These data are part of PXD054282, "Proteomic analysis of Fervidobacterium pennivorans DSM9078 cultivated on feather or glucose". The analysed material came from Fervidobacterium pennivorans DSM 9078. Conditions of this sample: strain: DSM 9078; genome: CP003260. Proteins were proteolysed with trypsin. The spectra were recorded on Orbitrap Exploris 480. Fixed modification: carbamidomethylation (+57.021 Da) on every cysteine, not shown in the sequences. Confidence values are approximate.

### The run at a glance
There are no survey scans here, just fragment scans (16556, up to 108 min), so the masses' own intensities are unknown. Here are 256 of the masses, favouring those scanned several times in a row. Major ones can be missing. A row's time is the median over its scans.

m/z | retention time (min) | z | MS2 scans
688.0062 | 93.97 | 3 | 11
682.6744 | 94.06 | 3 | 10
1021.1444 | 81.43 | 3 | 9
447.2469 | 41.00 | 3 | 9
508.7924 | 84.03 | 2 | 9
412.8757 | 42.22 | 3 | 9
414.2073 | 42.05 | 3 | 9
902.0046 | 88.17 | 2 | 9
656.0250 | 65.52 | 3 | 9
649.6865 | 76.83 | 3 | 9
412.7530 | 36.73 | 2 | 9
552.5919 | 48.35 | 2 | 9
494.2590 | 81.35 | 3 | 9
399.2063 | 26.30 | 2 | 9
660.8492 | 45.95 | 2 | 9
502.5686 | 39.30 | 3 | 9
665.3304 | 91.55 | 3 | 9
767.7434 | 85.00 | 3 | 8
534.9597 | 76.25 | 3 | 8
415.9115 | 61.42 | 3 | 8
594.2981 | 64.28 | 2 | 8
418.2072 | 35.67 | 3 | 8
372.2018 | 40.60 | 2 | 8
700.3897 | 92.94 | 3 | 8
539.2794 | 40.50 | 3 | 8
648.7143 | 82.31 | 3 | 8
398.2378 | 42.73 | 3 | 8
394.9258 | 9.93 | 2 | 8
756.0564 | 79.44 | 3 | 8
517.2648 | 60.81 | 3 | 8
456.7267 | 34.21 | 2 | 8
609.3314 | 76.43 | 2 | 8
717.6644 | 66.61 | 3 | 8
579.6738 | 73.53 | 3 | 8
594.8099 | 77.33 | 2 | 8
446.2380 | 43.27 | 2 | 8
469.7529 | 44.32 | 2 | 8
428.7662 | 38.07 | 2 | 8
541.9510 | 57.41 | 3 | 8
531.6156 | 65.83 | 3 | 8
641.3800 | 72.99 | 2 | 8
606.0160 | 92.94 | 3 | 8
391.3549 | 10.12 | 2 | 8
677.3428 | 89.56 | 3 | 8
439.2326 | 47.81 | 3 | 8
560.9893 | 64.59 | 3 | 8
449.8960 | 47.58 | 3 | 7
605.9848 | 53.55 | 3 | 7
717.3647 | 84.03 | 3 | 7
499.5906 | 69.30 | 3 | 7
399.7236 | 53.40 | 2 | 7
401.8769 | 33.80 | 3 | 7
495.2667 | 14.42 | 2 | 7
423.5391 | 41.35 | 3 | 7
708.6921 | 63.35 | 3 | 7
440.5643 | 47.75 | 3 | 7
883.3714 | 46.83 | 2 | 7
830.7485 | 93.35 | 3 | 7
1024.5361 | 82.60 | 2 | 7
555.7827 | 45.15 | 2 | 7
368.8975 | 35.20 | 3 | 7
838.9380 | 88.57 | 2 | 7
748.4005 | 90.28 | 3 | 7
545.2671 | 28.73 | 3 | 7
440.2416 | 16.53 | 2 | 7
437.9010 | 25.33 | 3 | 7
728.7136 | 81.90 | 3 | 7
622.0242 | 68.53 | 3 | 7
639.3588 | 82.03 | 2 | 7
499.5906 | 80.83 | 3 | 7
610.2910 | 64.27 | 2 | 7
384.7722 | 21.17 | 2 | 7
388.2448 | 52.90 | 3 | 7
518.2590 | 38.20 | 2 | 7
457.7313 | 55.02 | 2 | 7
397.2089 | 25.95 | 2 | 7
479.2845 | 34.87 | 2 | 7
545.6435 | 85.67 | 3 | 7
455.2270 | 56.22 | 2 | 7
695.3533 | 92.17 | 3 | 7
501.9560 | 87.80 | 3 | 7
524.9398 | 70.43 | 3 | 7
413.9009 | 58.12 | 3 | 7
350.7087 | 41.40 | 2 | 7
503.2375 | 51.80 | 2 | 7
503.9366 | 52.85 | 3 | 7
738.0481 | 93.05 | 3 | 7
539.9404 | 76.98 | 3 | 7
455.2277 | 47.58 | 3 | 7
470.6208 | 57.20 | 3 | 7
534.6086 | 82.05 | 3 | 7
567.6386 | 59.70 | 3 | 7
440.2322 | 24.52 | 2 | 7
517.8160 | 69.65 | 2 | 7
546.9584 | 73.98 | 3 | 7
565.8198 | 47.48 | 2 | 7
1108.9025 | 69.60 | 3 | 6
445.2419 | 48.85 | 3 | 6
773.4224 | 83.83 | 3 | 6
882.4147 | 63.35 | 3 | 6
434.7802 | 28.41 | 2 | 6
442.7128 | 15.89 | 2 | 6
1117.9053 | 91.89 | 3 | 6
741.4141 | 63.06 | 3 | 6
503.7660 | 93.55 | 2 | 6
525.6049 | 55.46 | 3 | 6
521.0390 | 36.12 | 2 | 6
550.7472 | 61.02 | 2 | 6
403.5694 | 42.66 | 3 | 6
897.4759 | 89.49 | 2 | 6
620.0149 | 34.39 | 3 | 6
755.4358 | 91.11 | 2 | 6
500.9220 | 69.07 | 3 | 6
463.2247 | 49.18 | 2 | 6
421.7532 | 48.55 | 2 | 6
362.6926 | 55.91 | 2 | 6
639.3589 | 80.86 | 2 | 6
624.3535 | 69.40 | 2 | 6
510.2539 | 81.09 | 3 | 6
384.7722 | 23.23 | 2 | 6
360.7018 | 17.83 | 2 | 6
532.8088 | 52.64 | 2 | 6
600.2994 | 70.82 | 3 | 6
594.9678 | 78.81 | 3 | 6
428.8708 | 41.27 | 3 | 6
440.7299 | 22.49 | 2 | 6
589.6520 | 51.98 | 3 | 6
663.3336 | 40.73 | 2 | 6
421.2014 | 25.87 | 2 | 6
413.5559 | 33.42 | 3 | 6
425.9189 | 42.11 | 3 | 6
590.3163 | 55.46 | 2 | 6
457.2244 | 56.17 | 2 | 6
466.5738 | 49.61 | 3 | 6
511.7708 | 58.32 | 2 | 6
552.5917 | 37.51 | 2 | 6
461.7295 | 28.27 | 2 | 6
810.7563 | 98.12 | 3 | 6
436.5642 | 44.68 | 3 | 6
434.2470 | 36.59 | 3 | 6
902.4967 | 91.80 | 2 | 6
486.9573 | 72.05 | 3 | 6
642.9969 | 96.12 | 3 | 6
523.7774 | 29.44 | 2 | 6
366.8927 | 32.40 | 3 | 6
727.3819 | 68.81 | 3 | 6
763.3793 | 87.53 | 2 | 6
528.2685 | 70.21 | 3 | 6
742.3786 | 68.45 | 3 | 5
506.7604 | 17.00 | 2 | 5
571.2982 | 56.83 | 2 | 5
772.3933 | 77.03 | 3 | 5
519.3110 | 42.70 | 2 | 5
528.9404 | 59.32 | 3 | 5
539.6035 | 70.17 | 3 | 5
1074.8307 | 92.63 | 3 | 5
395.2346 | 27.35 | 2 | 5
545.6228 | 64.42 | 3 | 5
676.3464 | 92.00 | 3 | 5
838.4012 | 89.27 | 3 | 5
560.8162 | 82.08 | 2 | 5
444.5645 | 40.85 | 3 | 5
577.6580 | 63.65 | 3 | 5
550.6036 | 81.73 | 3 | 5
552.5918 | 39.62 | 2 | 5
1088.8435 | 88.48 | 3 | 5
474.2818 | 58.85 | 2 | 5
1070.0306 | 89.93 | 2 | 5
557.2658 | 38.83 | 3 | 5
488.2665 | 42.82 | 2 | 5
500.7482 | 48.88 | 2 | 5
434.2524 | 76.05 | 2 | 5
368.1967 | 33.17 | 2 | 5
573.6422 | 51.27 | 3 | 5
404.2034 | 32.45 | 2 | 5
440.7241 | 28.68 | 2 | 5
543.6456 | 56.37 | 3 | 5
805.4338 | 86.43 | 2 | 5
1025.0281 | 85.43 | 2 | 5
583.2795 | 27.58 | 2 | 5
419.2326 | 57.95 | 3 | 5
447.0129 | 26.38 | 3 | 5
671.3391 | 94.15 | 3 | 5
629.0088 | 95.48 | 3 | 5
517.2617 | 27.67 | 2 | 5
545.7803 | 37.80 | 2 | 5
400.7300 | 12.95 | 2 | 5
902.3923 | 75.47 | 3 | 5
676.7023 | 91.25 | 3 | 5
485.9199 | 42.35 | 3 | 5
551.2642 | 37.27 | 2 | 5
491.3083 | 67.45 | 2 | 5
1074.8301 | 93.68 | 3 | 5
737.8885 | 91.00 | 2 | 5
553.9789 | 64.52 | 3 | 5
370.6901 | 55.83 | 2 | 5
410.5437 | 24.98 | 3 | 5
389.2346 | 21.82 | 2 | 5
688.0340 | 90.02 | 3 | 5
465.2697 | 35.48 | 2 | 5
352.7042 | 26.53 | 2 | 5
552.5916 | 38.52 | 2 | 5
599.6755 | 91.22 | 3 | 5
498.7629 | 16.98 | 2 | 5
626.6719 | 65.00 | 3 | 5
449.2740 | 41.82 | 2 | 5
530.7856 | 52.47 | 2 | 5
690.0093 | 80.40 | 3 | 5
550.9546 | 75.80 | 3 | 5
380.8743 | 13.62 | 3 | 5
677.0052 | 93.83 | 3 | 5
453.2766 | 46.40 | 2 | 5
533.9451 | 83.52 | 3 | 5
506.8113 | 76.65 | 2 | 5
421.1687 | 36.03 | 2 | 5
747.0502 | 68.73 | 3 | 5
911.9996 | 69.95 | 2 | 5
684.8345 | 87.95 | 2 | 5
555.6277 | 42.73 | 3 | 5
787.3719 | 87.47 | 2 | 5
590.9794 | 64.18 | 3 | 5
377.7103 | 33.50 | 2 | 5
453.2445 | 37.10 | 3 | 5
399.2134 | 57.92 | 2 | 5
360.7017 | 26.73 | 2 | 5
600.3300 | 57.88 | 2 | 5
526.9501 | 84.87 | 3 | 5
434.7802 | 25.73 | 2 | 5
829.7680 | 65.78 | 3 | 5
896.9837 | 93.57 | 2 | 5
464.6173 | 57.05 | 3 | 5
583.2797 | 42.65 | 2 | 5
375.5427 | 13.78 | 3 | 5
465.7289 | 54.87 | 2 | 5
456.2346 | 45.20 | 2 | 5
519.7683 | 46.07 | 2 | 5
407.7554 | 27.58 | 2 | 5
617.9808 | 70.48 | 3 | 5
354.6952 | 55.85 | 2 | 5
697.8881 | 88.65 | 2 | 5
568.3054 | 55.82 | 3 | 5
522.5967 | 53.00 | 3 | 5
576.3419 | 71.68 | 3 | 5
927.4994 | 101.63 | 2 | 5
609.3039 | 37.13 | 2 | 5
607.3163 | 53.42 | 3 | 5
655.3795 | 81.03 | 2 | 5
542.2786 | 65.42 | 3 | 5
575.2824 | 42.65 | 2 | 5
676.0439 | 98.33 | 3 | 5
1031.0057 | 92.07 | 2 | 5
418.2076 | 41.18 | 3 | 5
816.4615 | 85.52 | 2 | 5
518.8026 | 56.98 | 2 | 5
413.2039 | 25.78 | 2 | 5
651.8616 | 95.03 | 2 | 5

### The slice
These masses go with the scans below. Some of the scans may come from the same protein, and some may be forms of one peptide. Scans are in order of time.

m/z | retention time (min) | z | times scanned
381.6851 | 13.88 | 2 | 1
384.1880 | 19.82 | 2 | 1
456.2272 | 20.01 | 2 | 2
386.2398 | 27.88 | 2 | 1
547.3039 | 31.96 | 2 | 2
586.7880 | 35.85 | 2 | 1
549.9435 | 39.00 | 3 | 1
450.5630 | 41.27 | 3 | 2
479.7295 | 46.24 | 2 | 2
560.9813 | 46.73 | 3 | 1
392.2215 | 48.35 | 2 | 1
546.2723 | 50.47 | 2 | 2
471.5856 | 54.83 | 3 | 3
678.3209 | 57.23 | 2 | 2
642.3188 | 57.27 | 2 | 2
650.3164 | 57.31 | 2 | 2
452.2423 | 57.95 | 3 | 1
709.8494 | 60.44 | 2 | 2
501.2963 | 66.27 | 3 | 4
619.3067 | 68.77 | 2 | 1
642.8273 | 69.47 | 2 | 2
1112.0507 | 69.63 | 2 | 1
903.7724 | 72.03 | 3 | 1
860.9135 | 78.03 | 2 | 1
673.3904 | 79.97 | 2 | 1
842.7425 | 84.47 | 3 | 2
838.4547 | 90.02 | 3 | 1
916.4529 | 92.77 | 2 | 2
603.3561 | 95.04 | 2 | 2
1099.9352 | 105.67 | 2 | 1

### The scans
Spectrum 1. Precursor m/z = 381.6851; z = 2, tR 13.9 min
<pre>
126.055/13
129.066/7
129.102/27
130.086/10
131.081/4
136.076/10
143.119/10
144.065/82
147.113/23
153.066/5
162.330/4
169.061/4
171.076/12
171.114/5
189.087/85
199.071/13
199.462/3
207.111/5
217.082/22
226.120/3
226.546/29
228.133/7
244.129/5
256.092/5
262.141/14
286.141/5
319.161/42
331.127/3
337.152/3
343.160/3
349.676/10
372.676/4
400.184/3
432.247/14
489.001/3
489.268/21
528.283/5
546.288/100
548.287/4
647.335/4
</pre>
Peaks accounted for: -
Likeliest peptide: no peptide assigned

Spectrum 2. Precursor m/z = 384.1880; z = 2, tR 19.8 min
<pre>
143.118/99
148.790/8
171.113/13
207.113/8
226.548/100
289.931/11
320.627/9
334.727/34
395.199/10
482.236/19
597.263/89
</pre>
Peaks accounted for:
ion	m/z
y3	395.20
y4	482.24
y5	597.26
b2	171.11
a2	143.12
Likeliest peptide: GIDSYGR, probability 0.99
Source protein: Micrococcal nuclease-like nuclease (Ferpe_1997, H9UEV2)

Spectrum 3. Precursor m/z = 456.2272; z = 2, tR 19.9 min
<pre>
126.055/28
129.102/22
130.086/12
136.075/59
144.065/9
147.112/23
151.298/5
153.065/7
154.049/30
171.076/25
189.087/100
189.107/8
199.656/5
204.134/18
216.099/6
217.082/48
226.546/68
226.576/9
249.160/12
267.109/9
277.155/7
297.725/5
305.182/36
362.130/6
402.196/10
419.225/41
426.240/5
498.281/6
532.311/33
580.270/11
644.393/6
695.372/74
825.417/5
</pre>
Peaks accounted for:
ion	m/z
y1	147.11
y2	204.13
y3	305.18
y4	419.23
y5	532.31
y6	695.37
b2	217.08
y1-18	129.10
y1-17	130.09
y4-17	402.20
b3-18	362.13
a2	189.09
int NT	216.10
int YL-28	249.16
int YL	277.16
imm. Y	136.08
Likeliest peptide: SEYLNTGK, probability 0.99
Source protein: GLUG motif-containing protein (Ferpe_1998, H9UEV3)

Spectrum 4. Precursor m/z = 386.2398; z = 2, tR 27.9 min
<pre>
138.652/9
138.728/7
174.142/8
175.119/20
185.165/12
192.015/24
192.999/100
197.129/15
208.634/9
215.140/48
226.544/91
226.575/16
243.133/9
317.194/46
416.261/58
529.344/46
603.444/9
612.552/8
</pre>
Peaks accounted for:
ion	m/z
y1	175.12
y3	317.19
y4	416.26
y4^2+	208.63
y5	529.34
b2	243.13
a2	215.14
Likeliest peptide: EIIVAAR, probability 0.99
Source protein: Probable transcriptional regulatory protein Ferpe_1384 (Ferpe_1384, H9UD65)

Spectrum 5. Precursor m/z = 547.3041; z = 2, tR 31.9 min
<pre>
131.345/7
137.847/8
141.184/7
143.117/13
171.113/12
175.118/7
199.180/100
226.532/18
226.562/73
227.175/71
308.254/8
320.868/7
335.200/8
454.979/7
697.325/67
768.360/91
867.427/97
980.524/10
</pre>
Peaks accounted for:
ion	m/z
y1	175.12
y7	697.33
y8	768.36
y9	867.43
y10	980.52
b2	227.18
a2	199.18
int VA-28	143.12
int VA	171.11
Likeliest peptide: IIVAGGSAYSR, probability 0.99
Source protein: Serine hydroxymethyltransferase (glyA, H9UAC1)

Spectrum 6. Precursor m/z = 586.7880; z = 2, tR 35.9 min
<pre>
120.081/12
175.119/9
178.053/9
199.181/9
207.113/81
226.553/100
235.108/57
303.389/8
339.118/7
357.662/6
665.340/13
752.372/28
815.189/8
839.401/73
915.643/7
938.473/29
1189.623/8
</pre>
Peaks accounted for:
ion	m/z
y1	175.12
y6	665.34
y7	752.37
y8	839.40
y9	938.47
b2	235.11
a2	207.11
imm. F	120.08
Likeliest peptide: SFVSSGNGYVR, probability 0.99
Source protein: Micrococcal nuclease-like nuclease (Ferpe_1997, H9UEV2)

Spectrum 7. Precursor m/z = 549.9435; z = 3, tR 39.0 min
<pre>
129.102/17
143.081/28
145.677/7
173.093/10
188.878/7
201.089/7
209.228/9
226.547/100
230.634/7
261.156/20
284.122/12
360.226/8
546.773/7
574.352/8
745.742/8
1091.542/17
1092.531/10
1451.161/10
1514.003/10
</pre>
Peaks accounted for:
ion	m/z
y2	261.16
y3	360.23
y5	574.35
y9	1091.54
b2	143.08
y1-18	129.10
Likeliest peptide: AAETALGYCHITVNK, probability 0.90
Source protein: Serine hydroxymethyltransferase (glyA, H9UAC1)

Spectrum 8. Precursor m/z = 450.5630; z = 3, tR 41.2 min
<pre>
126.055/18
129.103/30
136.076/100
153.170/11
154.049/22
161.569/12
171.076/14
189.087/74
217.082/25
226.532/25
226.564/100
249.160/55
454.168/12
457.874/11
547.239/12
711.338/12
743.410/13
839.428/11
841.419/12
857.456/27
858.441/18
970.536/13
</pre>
Compared with scan 3, this peptide measures about 438.23 Da heavier. The peaks in common include that scan's b2. Shifted by that mass: that scan's y3 to 743.41 (y6 here), y4 to 857.46 (y7 here), y5 to 970.54 (y8 here).
Peaks accounted for:
ion	m/z
y6	743.41
y7	857.46
y8	970.54
b2	217.08
y1-18	129.10
y7-18	839.43
a2	189.09
imm. Y	136.08
Likeliest peptide: SEYLNTGKYFK, probability 0.90
Source protein: GLUG motif-containing protein (Ferpe_1998, H9UEV3)

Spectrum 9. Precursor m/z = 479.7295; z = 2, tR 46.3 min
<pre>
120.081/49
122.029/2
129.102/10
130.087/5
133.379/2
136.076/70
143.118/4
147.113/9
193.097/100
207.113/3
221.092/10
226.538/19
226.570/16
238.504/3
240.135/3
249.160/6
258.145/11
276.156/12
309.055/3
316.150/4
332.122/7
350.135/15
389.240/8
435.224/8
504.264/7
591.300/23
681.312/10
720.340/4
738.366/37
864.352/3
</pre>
Peaks accounted for:
ion	m/z
y1	147.11
y2	276.16
y3	389.24
y4	504.26
y5	591.30
y6	738.37
b2	221.09
y1-18	129.10
y1-17	130.09
y2-18	258.15
a2	193.10
int SDI	316.15
int FSD-18	332.12
int FSD	350.14
imm. F	120.08
imm. Y	136.08
Likeliest peptide: GYFSDIEK, probability 0.99
Source protein: GLUG motif-containing protein (Ferpe_1998, H9UEV3)

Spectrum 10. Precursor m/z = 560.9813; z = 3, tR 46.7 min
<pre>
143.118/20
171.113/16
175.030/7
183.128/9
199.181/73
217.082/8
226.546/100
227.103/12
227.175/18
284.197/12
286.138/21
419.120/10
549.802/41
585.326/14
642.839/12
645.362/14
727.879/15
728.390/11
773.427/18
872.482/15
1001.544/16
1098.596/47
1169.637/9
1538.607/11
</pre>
Peaks accounted for:
ion	m/z
y6	645.36
y7	773.43
y8	872.48
y9	1001.54
y10	1098.60
y10^2+	549.80
y11	1169.64
y11^2+	585.33
y12^2+	642.84
y14^2+	727.88
b2	227.18
b3	284.20
a2	199.18
int IG-28	143.12
int IG	171.11
int PE	227.10
int GID	286.14
Likeliest peptide: LIGIDAPEVQTGSKPR, probability 0.99
Source protein: Micrococcal nuclease-like nuclease (Ferpe_1997, H9UEV2)

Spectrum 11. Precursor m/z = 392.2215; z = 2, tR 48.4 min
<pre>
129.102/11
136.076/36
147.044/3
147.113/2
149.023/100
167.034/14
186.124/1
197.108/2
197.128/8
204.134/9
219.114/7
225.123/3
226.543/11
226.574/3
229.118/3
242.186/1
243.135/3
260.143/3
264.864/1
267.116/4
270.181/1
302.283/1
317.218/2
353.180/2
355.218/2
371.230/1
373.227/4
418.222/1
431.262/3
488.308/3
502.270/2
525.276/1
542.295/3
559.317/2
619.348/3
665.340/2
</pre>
Peaks accounted for:
ion	m/z
y1	147.11
y2	204.13
y3	317.22
y4	431.26
y5	559.32
b2	225.12
b3	353.18
y1-18	129.10
y2-18	186.12
y5-17	542.30
a2	197.13
Likeliest peptide: (-17.03)-QLQNIGK, probability 0.90
Source protein: GLUG motif-containing protein (Ferpe_1998, H9UEV3)

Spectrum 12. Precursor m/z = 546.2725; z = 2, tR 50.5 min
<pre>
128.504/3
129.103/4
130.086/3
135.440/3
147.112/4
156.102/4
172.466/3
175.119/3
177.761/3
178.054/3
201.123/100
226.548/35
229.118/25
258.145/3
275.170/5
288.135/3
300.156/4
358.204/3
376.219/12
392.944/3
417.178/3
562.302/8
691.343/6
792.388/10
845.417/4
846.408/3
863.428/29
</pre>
Peaks accounted for:
ion	m/z
y1	147.11
y2	275.17
y3	376.22
y4	562.30
y5	691.34
y6	792.39
y7	863.43
b2	229.12
b3	300.16
y1-18	129.10
y1-17	130.09
y2-17	258.15
y3-18	358.20
y7-18	845.42
y7-17	846.41
a2	201.12
int WT	288.14
int TEW	417.18
Likeliest peptide: DIATEWTQK, probability 0.99
Source protein: GLUG motif-containing protein (Ferpe_1998, H9UEV3)

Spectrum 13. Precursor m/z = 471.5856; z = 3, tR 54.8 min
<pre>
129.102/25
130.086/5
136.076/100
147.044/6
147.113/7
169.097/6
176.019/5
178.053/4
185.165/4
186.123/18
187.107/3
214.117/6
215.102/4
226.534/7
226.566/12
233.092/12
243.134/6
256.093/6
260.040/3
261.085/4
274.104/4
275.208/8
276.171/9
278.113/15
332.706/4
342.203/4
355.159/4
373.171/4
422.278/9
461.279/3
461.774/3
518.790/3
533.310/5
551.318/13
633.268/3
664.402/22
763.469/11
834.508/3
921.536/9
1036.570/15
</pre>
Peaks accounted for:
ion	m/z
y1	147.11
y2	275.21
y3	422.28
y4	551.32
y5	664.40
y5^2+	332.71
y6	763.47
y7	834.51
y8	921.54
y8^2+	461.28
y9	1036.57
y9^2+	518.79
b2	278.11
y1-18	129.10
y1-17	130.09
y4-18	533.31
b2-17	261.09
int NV-28	186.12
int VD-28	187.11
int NV	214.12
int VD	215.10
int LE	243.13
int DSA-18	256.09
int DSA	274.10
int FK	276.17
int VLE	342.20
int VDSA	373.17
imm. Y	136.08
Likeliest peptide: YNVDSAVLEFKK, probability 0.99
Source protein: GLUG motif-containing protein (Ferpe_1998, H9UEV3)

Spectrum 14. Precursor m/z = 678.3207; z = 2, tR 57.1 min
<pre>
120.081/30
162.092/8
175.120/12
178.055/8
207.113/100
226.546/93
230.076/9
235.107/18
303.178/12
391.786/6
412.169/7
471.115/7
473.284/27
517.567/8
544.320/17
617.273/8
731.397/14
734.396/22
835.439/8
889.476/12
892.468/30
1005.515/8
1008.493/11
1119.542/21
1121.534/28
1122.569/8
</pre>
Peaks accounted for: -
Likeliest peptide: no reliable match

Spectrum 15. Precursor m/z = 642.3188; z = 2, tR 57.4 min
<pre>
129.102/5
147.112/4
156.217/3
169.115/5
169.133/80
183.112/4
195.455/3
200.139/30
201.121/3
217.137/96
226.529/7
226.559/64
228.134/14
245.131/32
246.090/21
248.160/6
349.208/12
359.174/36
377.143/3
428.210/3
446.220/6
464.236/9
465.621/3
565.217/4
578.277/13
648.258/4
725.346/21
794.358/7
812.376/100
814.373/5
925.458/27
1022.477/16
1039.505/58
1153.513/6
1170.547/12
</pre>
Peaks accounted for:
ion	m/z
y1	147.11
y2	248.16
y3	349.21
y4	464.24
y5	578.28
y6	725.35
y7	812.38
y8	925.46
y9	1039.51
y10	1170.55
b2	245.13
b3	359.17
y1-18	129.10
y4-18	446.22
y9-17	1022.48
y10-17	1153.51
a2	217.14
int IS-18	183.11
int NI-28	200.14
int IS	201.12
int NI	228.13
int MN	246.09
int FND	377.14
Likeliest peptide: IMNISFNDTTK, probability 0.99
Source protein: GLUG motif-containing protein (Ferpe_1998, H9UEV3)

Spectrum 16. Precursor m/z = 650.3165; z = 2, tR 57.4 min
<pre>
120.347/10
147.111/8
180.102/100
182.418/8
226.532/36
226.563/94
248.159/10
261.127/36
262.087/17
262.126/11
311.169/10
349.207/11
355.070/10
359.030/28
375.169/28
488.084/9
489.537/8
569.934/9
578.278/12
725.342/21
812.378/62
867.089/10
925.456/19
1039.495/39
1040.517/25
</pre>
Compared with scan 15, this peptide measures about 16.00 Da heavier. Shared peaks include scan 15's y1, y2, y3, y5, y6, y7, y8 and y9. Moved by the same mass: that scan's b2 to 261.13, b3 to 375.17.
Peaks accounted for:
ion	m/z
y1	147.11
y2	248.16
y3	349.21
y5	578.28
y6	725.34
y7	812.38
y8	925.46
y9	1039.50
b2	261.13
b3	375.17
b3-64	311.17
Likeliest peptide: IM(+15.99)NISFNDTTK, probability 0.99
Source protein: GLUG motif-containing protein (Ferpe_1998, H9UEV3)

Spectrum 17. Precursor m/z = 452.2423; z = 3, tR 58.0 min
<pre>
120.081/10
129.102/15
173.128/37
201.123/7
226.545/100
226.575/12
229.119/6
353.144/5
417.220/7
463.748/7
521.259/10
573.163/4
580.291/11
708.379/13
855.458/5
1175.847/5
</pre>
Peaks accounted for:
ion	m/z
y3	417.22
y4	580.29
y5	708.38
y6	855.46
y7^2+	463.75
y8^2+	521.26
b2	201.12
a2	173.13
int ID	229.12
imm. F	120.08
Likeliest peptide: SLIDAFKYQNR, probability 0.99
Source protein: Carbohydrate ABC transporter substrate-binding protein, CUT1 family (Ferpe_1601, H9UDR7)

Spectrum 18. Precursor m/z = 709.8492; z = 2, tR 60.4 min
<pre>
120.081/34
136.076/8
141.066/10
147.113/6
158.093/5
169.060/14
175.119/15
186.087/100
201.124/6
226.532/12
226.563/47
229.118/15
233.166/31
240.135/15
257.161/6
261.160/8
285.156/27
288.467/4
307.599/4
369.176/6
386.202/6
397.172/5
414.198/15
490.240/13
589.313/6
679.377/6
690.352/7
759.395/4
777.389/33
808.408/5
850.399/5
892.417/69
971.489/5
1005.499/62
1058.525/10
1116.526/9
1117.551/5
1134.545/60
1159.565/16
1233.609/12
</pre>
Peaks accounted for:
ion	m/z
y1	175.12
y3	490.24
y4	589.31
y5	690.35
y6	777.39
y7	892.42
y8	1005.50
y9	1134.55
y10	1233.61
b2	186.09
b3	285.16
b4	414.20
y9-18	1116.53
b2-17	169.06
b4-17	397.17
a2	158.09
a3	257.16
a4	386.20
int TV	201.12
int VE	229.12
Likeliest peptide: ANVEIDSTVWER, probability 0.99
Source protein: GLUG motif-containing protein (Ferpe_1998, H9UEV3)

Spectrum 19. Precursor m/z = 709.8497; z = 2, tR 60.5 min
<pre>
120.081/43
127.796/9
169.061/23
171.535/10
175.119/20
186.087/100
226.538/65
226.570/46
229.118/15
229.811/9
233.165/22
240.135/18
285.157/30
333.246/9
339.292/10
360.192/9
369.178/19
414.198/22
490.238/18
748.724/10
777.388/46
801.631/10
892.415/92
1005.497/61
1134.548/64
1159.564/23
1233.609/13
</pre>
Same precursor as scan 18 and at about the same time. Recurring here: that scan's b4, y1, y3, y6, y7, y8, y9 and y10.
Peaks accounted for:
ion	m/z
y1	175.12
y3	490.24
y6	777.39
y7	892.42
y8	1005.50
y9	1134.55
y10	1233.61
b2	186.09
b3	285.16
b4	414.20
b2-17	169.06
int VE	229.12
Likeliest peptide: ANVEIDSTVWER, probability 0.99
Source protein: GLUG motif-containing protein (Ferpe_1998, H9UEV3)

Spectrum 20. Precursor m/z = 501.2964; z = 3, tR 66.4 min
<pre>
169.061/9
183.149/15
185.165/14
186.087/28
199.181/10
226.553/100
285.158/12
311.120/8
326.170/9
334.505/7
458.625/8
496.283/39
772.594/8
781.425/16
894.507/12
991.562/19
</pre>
Peaks accounted for:
ion	m/z
y6	781.43
y7	894.51
y8	991.56
y8^2+	496.28
b2	186.09
b3	285.16
b2-17	169.06
int PLD	326.17
Likeliest peptide: ANVLLPLDTYVKR, probability 0.90
Source protein: Carbohydrate ABC transporter substrate-binding protein, CUT1 family (Ferpe_1601, H9UDR7)

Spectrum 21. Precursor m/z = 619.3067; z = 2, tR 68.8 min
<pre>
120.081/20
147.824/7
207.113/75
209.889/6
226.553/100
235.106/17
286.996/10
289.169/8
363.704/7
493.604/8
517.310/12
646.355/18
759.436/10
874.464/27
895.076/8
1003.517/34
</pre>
Peaks accounted for:
ion	m/z
y4	517.31
y5	646.36
y6	759.44
y7	874.46
y8	1003.52
b2	235.11
a2	207.11
imm. F	120.08
Likeliest peptide: SFEDLEQLTR, probability 0.99
Source protein: Serine--tRNA ligase (serS, H9U9M1)

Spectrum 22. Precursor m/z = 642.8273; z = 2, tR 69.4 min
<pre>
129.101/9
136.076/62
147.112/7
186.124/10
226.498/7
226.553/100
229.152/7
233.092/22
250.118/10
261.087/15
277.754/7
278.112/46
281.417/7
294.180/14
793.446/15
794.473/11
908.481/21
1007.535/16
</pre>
Against scan 13, the neutral mass is about 128.09 Da lighter. Recurring here: that scan's b2 and y1. Moved by the same mass: that scan's y3 to 294.18 (y2 here), y8 to 793.45 (y7 here).
Peaks accounted for:
ion	m/z
y1	147.11
y2	294.18
y7	793.45
y9	1007.54
b2	278.11
y1-18	129.10
b2-17	261.09
a2	250.12
imm. Y	136.08
Likeliest peptide: YNVDSAVLEFK, probability 0.99
Source protein: GLUG motif-containing protein (Ferpe_1998, H9UEV3)

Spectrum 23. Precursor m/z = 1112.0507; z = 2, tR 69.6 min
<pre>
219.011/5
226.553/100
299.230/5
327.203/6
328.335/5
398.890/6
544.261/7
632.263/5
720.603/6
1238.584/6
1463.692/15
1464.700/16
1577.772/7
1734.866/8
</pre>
Peaks accounted for:
ion	m/z
y10	1238.58
y12	1463.69
y13	1577.77
b3	327.20
y12 iso1	1464.70
Likeliest peptide: VVQYGVNPQTEVIDYDEVR, probability 0.60 / other, probability 0.40
Source protein: Serine hydroxymethyltransferase (glyA, H9UAC1), if the peptide is right

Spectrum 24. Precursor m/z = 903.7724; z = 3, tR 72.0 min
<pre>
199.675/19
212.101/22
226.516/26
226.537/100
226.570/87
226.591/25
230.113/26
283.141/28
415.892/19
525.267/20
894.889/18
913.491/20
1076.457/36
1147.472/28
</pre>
Peaks accounted for:
ion	m/z
y4	525.27
y9	1076.46
y10	1147.47
b2	230.11
b8	913.49
b2-18	212.10
int PNA	283.14
Likeliest peptide: TQITELQVPNAPGNVAGSYEDYSQK, probability 0.60 / other, probability 0.40
Source protein: GLUG motif-containing protein (Ferpe_1998, H9UEV3), if the peptide is right

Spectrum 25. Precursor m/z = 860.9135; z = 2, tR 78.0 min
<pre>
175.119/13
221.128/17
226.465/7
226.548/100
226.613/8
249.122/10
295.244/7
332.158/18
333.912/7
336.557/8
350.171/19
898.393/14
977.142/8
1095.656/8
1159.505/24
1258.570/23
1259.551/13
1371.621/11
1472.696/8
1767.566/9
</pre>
Peaks accounted for:
ion	m/z
y1	175.12
y7	898.39
y9	1159.51
y10	1258.57
y12	1472.70
b2	249.12
b3	350.17
b3-18	332.16
a2	221.13
Likeliest peptide: TFTIVNFTQSEYDR, probability 0.90
Source protein: GLUG motif-containing protein (Ferpe_1998, H9UEV3)

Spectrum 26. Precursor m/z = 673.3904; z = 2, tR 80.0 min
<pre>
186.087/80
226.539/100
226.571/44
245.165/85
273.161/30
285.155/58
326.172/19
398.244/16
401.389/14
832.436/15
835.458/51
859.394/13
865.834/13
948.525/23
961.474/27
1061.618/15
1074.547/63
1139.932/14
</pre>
Relative to scan 20, this peptide measures about 156.10 Da lighter. Recurring here: scan 20's b2 and b3. Shifted by that mass: scan 20's y8 to 835.46 (y7 here).
Peaks accounted for:
ion	m/z
y7	835.46
y8	948.53
y9	1061.62
b2	186.09
b3	285.16
b4	398.24
int PLD	326.17
Likeliest peptide: ANVLLPLDTYVK, probability 0.90
Source protein: Carbohydrate ABC transporter substrate-binding protein, CUT1 family (Ferpe_1601, H9UDR7)

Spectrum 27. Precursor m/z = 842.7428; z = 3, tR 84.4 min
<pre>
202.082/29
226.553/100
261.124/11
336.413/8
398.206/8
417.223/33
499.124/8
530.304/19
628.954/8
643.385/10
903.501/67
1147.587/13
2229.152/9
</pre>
Peaks accounted for:
ion	m/z
y4	417.22
y5	530.30
y6	643.39
y8	903.50
y10	1147.59
b2	202.08
b4-18	398.21
int PY	261.12
Likeliest peptide: SNITLSDFAGGSGTADEPYLIGNAR, probability 0.90
Source protein: GLUG motif-containing protein (Ferpe_1998, H9UEV3)

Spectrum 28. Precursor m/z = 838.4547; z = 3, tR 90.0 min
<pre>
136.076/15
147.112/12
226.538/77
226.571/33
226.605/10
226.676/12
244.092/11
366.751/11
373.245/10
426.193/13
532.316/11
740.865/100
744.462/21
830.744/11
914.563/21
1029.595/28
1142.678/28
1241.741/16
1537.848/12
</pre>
Peaks accounted for:
ion	m/z
y1	147.11
y5	532.32
y7	744.46
y9	914.56
y10	1029.60
y11	1142.68
y12	1241.74
b2	244.09
b4-18	426.19
Likeliest peptide: ENVTITTGNNEVVIDGILVNGTLK, probability 0.90
Source protein: GLUG motif-containing protein (Ferpe_1998, H9UEV3)

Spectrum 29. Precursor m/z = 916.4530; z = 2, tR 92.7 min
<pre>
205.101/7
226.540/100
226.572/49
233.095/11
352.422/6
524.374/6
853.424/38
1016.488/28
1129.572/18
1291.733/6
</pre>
Peaks accounted for:
ion	m/z
y7	853.42
y8	1016.49
y9	1129.57
b2	233.10
a2	205.10
Likeliest peptide: TMVEELLYPSMYTVR, probability 0.90
Source protein: GLUG motif-containing protein (Ferpe_1998, H9UEV3)

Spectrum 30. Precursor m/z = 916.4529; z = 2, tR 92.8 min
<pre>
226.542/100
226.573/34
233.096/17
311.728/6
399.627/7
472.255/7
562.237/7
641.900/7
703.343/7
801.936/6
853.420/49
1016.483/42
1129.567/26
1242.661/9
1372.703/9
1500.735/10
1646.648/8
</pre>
The same precursor as scan 29 and at about the same time. Recurring here: that scan's b2, y7, y8 and y9.
Peaks accounted for:
ion	m/z
y7	853.42
y8	1016.48
y9	1129.57
y10	1242.66
y12	1500.74
b2	233.10
Likeliest peptide: TMVEELLYPSMYTVR, probability 0.90
Source protein: GLUG motif-containing protein (Ferpe_1998, H9UEV3)

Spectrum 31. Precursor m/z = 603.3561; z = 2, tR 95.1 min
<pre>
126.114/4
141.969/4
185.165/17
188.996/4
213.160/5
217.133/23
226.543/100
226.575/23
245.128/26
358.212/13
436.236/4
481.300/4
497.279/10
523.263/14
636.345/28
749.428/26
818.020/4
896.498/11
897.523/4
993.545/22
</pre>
Peaks accounted for:
ion	m/z
y4	436.24
y5	523.26
y6	636.35
y7	749.43
y8	896.50
y9	993.55
y9^2+	497.28
b2	213.16
a2	185.17
int IPF	358.21
Likeliest peptide: VIPFIISFGGR, probability 0.99
Source protein: Carbohydrate ABC transporter substrate-binding protein, CUT1 family (Ferpe_1601, H9UDR7)

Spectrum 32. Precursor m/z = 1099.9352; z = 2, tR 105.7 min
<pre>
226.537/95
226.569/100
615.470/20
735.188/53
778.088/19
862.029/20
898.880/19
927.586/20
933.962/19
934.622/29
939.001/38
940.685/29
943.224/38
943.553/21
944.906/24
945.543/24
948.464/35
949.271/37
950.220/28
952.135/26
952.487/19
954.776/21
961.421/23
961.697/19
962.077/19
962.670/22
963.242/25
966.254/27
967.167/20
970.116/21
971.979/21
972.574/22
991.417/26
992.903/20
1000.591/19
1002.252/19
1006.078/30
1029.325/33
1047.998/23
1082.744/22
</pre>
Peaks accounted for: -
Likeliest peptide: not identified

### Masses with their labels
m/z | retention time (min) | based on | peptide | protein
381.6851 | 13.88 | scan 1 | not assigned | -
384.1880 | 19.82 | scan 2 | GIDSYGR | Micrococcal nuclease-like nuclease (H9UEV2)
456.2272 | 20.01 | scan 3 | SEYLNTGK | GLUG motif-containing protein (H9UEV3)
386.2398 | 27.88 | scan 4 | EIIVAAR | Probable transcriptional regulatory protein Ferpe_1384 (H9UD65)
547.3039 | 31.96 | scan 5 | IIVAGGSAYSR | glyA
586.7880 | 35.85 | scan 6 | SFVSSGNGYVR | Micrococcal nuclease-like nuclease (H9UEV2)
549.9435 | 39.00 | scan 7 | AAETALGYCHITVNK | glyA
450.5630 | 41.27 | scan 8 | SEYLNTGKYFK | GLUG motif-containing protein (H9UEV3)
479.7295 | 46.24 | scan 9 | GYFSDIEK | GLUG motif-containing protein (H9UEV3)
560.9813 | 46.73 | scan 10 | LIGIDAPEVQTGSKPR | Micrococcal nuclease-like nuclease (H9UEV2)
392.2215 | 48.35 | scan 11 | (-17.03)-QLQNIGK | GLUG motif-containing protein (H9UEV3)
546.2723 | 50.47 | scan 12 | DIATEWTQK | GLUG motif-containing protein (H9UEV3)
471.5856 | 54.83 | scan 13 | YNVDSAVLEFKK | GLUG motif-containing protein (H9UEV3)
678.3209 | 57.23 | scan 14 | not assigned | -
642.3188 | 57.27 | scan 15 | IMNISFNDTTK | GLUG motif-containing protein (H9UEV3)
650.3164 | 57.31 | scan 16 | IM(+15.99)NISFNDTTK | GLUG motif-containing protein (H9UEV3)
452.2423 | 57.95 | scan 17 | SLIDAFKYQNR | Carbohydrate ABC transporter substrate-binding protein, CUT1 family (H9UDR7)
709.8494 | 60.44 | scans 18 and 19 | ANVEIDSTVWER | GLUG motif-containing protein (H9UEV3)
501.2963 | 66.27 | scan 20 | ANVLLPLDTYVKR | Carbohydrate ABC transporter substrate-binding protein, CUT1 family (H9UDR7)
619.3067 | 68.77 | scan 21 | SFEDLEQLTR | serS
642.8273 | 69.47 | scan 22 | YNVDSAVLEFK | GLUG motif-containing protein (H9UEV3)
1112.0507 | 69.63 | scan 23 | VVQYGVNPQTEVIDYDEVR (uncertain) | glyA, if the peptide is right
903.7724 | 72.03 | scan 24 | TQITELQVPNAPGNVAGSYEDYSQK (uncertain) | GLUG motif-containing protein (H9UEV3), if the peptide is right
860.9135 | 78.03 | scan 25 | TFTIVNFTQSEYDR | GLUG motif-containing protein (H9UEV3)
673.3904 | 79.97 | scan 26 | ANVLLPLDTYVK | Carbohydrate ABC transporter substrate-binding protein, CUT1 family (H9UDR7)
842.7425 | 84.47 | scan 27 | SNITLSDFAGGSGTADEPYLIGNAR | GLUG motif-containing protein (H9UEV3)
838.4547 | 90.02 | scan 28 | ENVTITTGNNEVVIDGILVNGTLK | GLUG motif-containing protein (H9UEV3)
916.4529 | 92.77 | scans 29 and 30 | TMVEELLYPSMYTVR | GLUG motif-containing protein (H9UEV3)
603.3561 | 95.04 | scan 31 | VIPFIISFGGR | Carbohydrate ABC transporter substrate-binding protein, CUT1 family (H9UDR7)
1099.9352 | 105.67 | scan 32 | not assigned | -

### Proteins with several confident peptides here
- Scans 2, 6 and 10: 3 peptides of Micrococcal nuclease-like nuclease (Ferpe_1997, H9UEV2). These scans cover residues 274-289, 302-312 and 317-323 of its 484 residues.
- Scans 3, 8, 9, 11, 12, 13, 15, 16, 18, 19, 22, 25, 27, 28, 29 and 30: 13 peptides of GLUG motif-containing protein (Ferpe_1998, H9UEV3). These scans cover residues 52-59, 115-171, 180-194, 314-327, 447-489 and 527-537 of its 785 residues. Scan 24 may belong here too.
- Scans 5 and 7: 2 peptides of Serine hydroxymethyltransferase (glyA, H9UAC1). These scans cover residues 167-177 and 328-342 of its 425 residues. Scan 23 may belong here too.
- Scans 17, 20, 26 and 31: 4 peptides of Carbohydrate ABC transporter substrate-binding protein, CUT1 family (Ferpe_1601, H9UDR7). These scans cover residues 96-108, 119-129 and 191-201 of its 408 residues.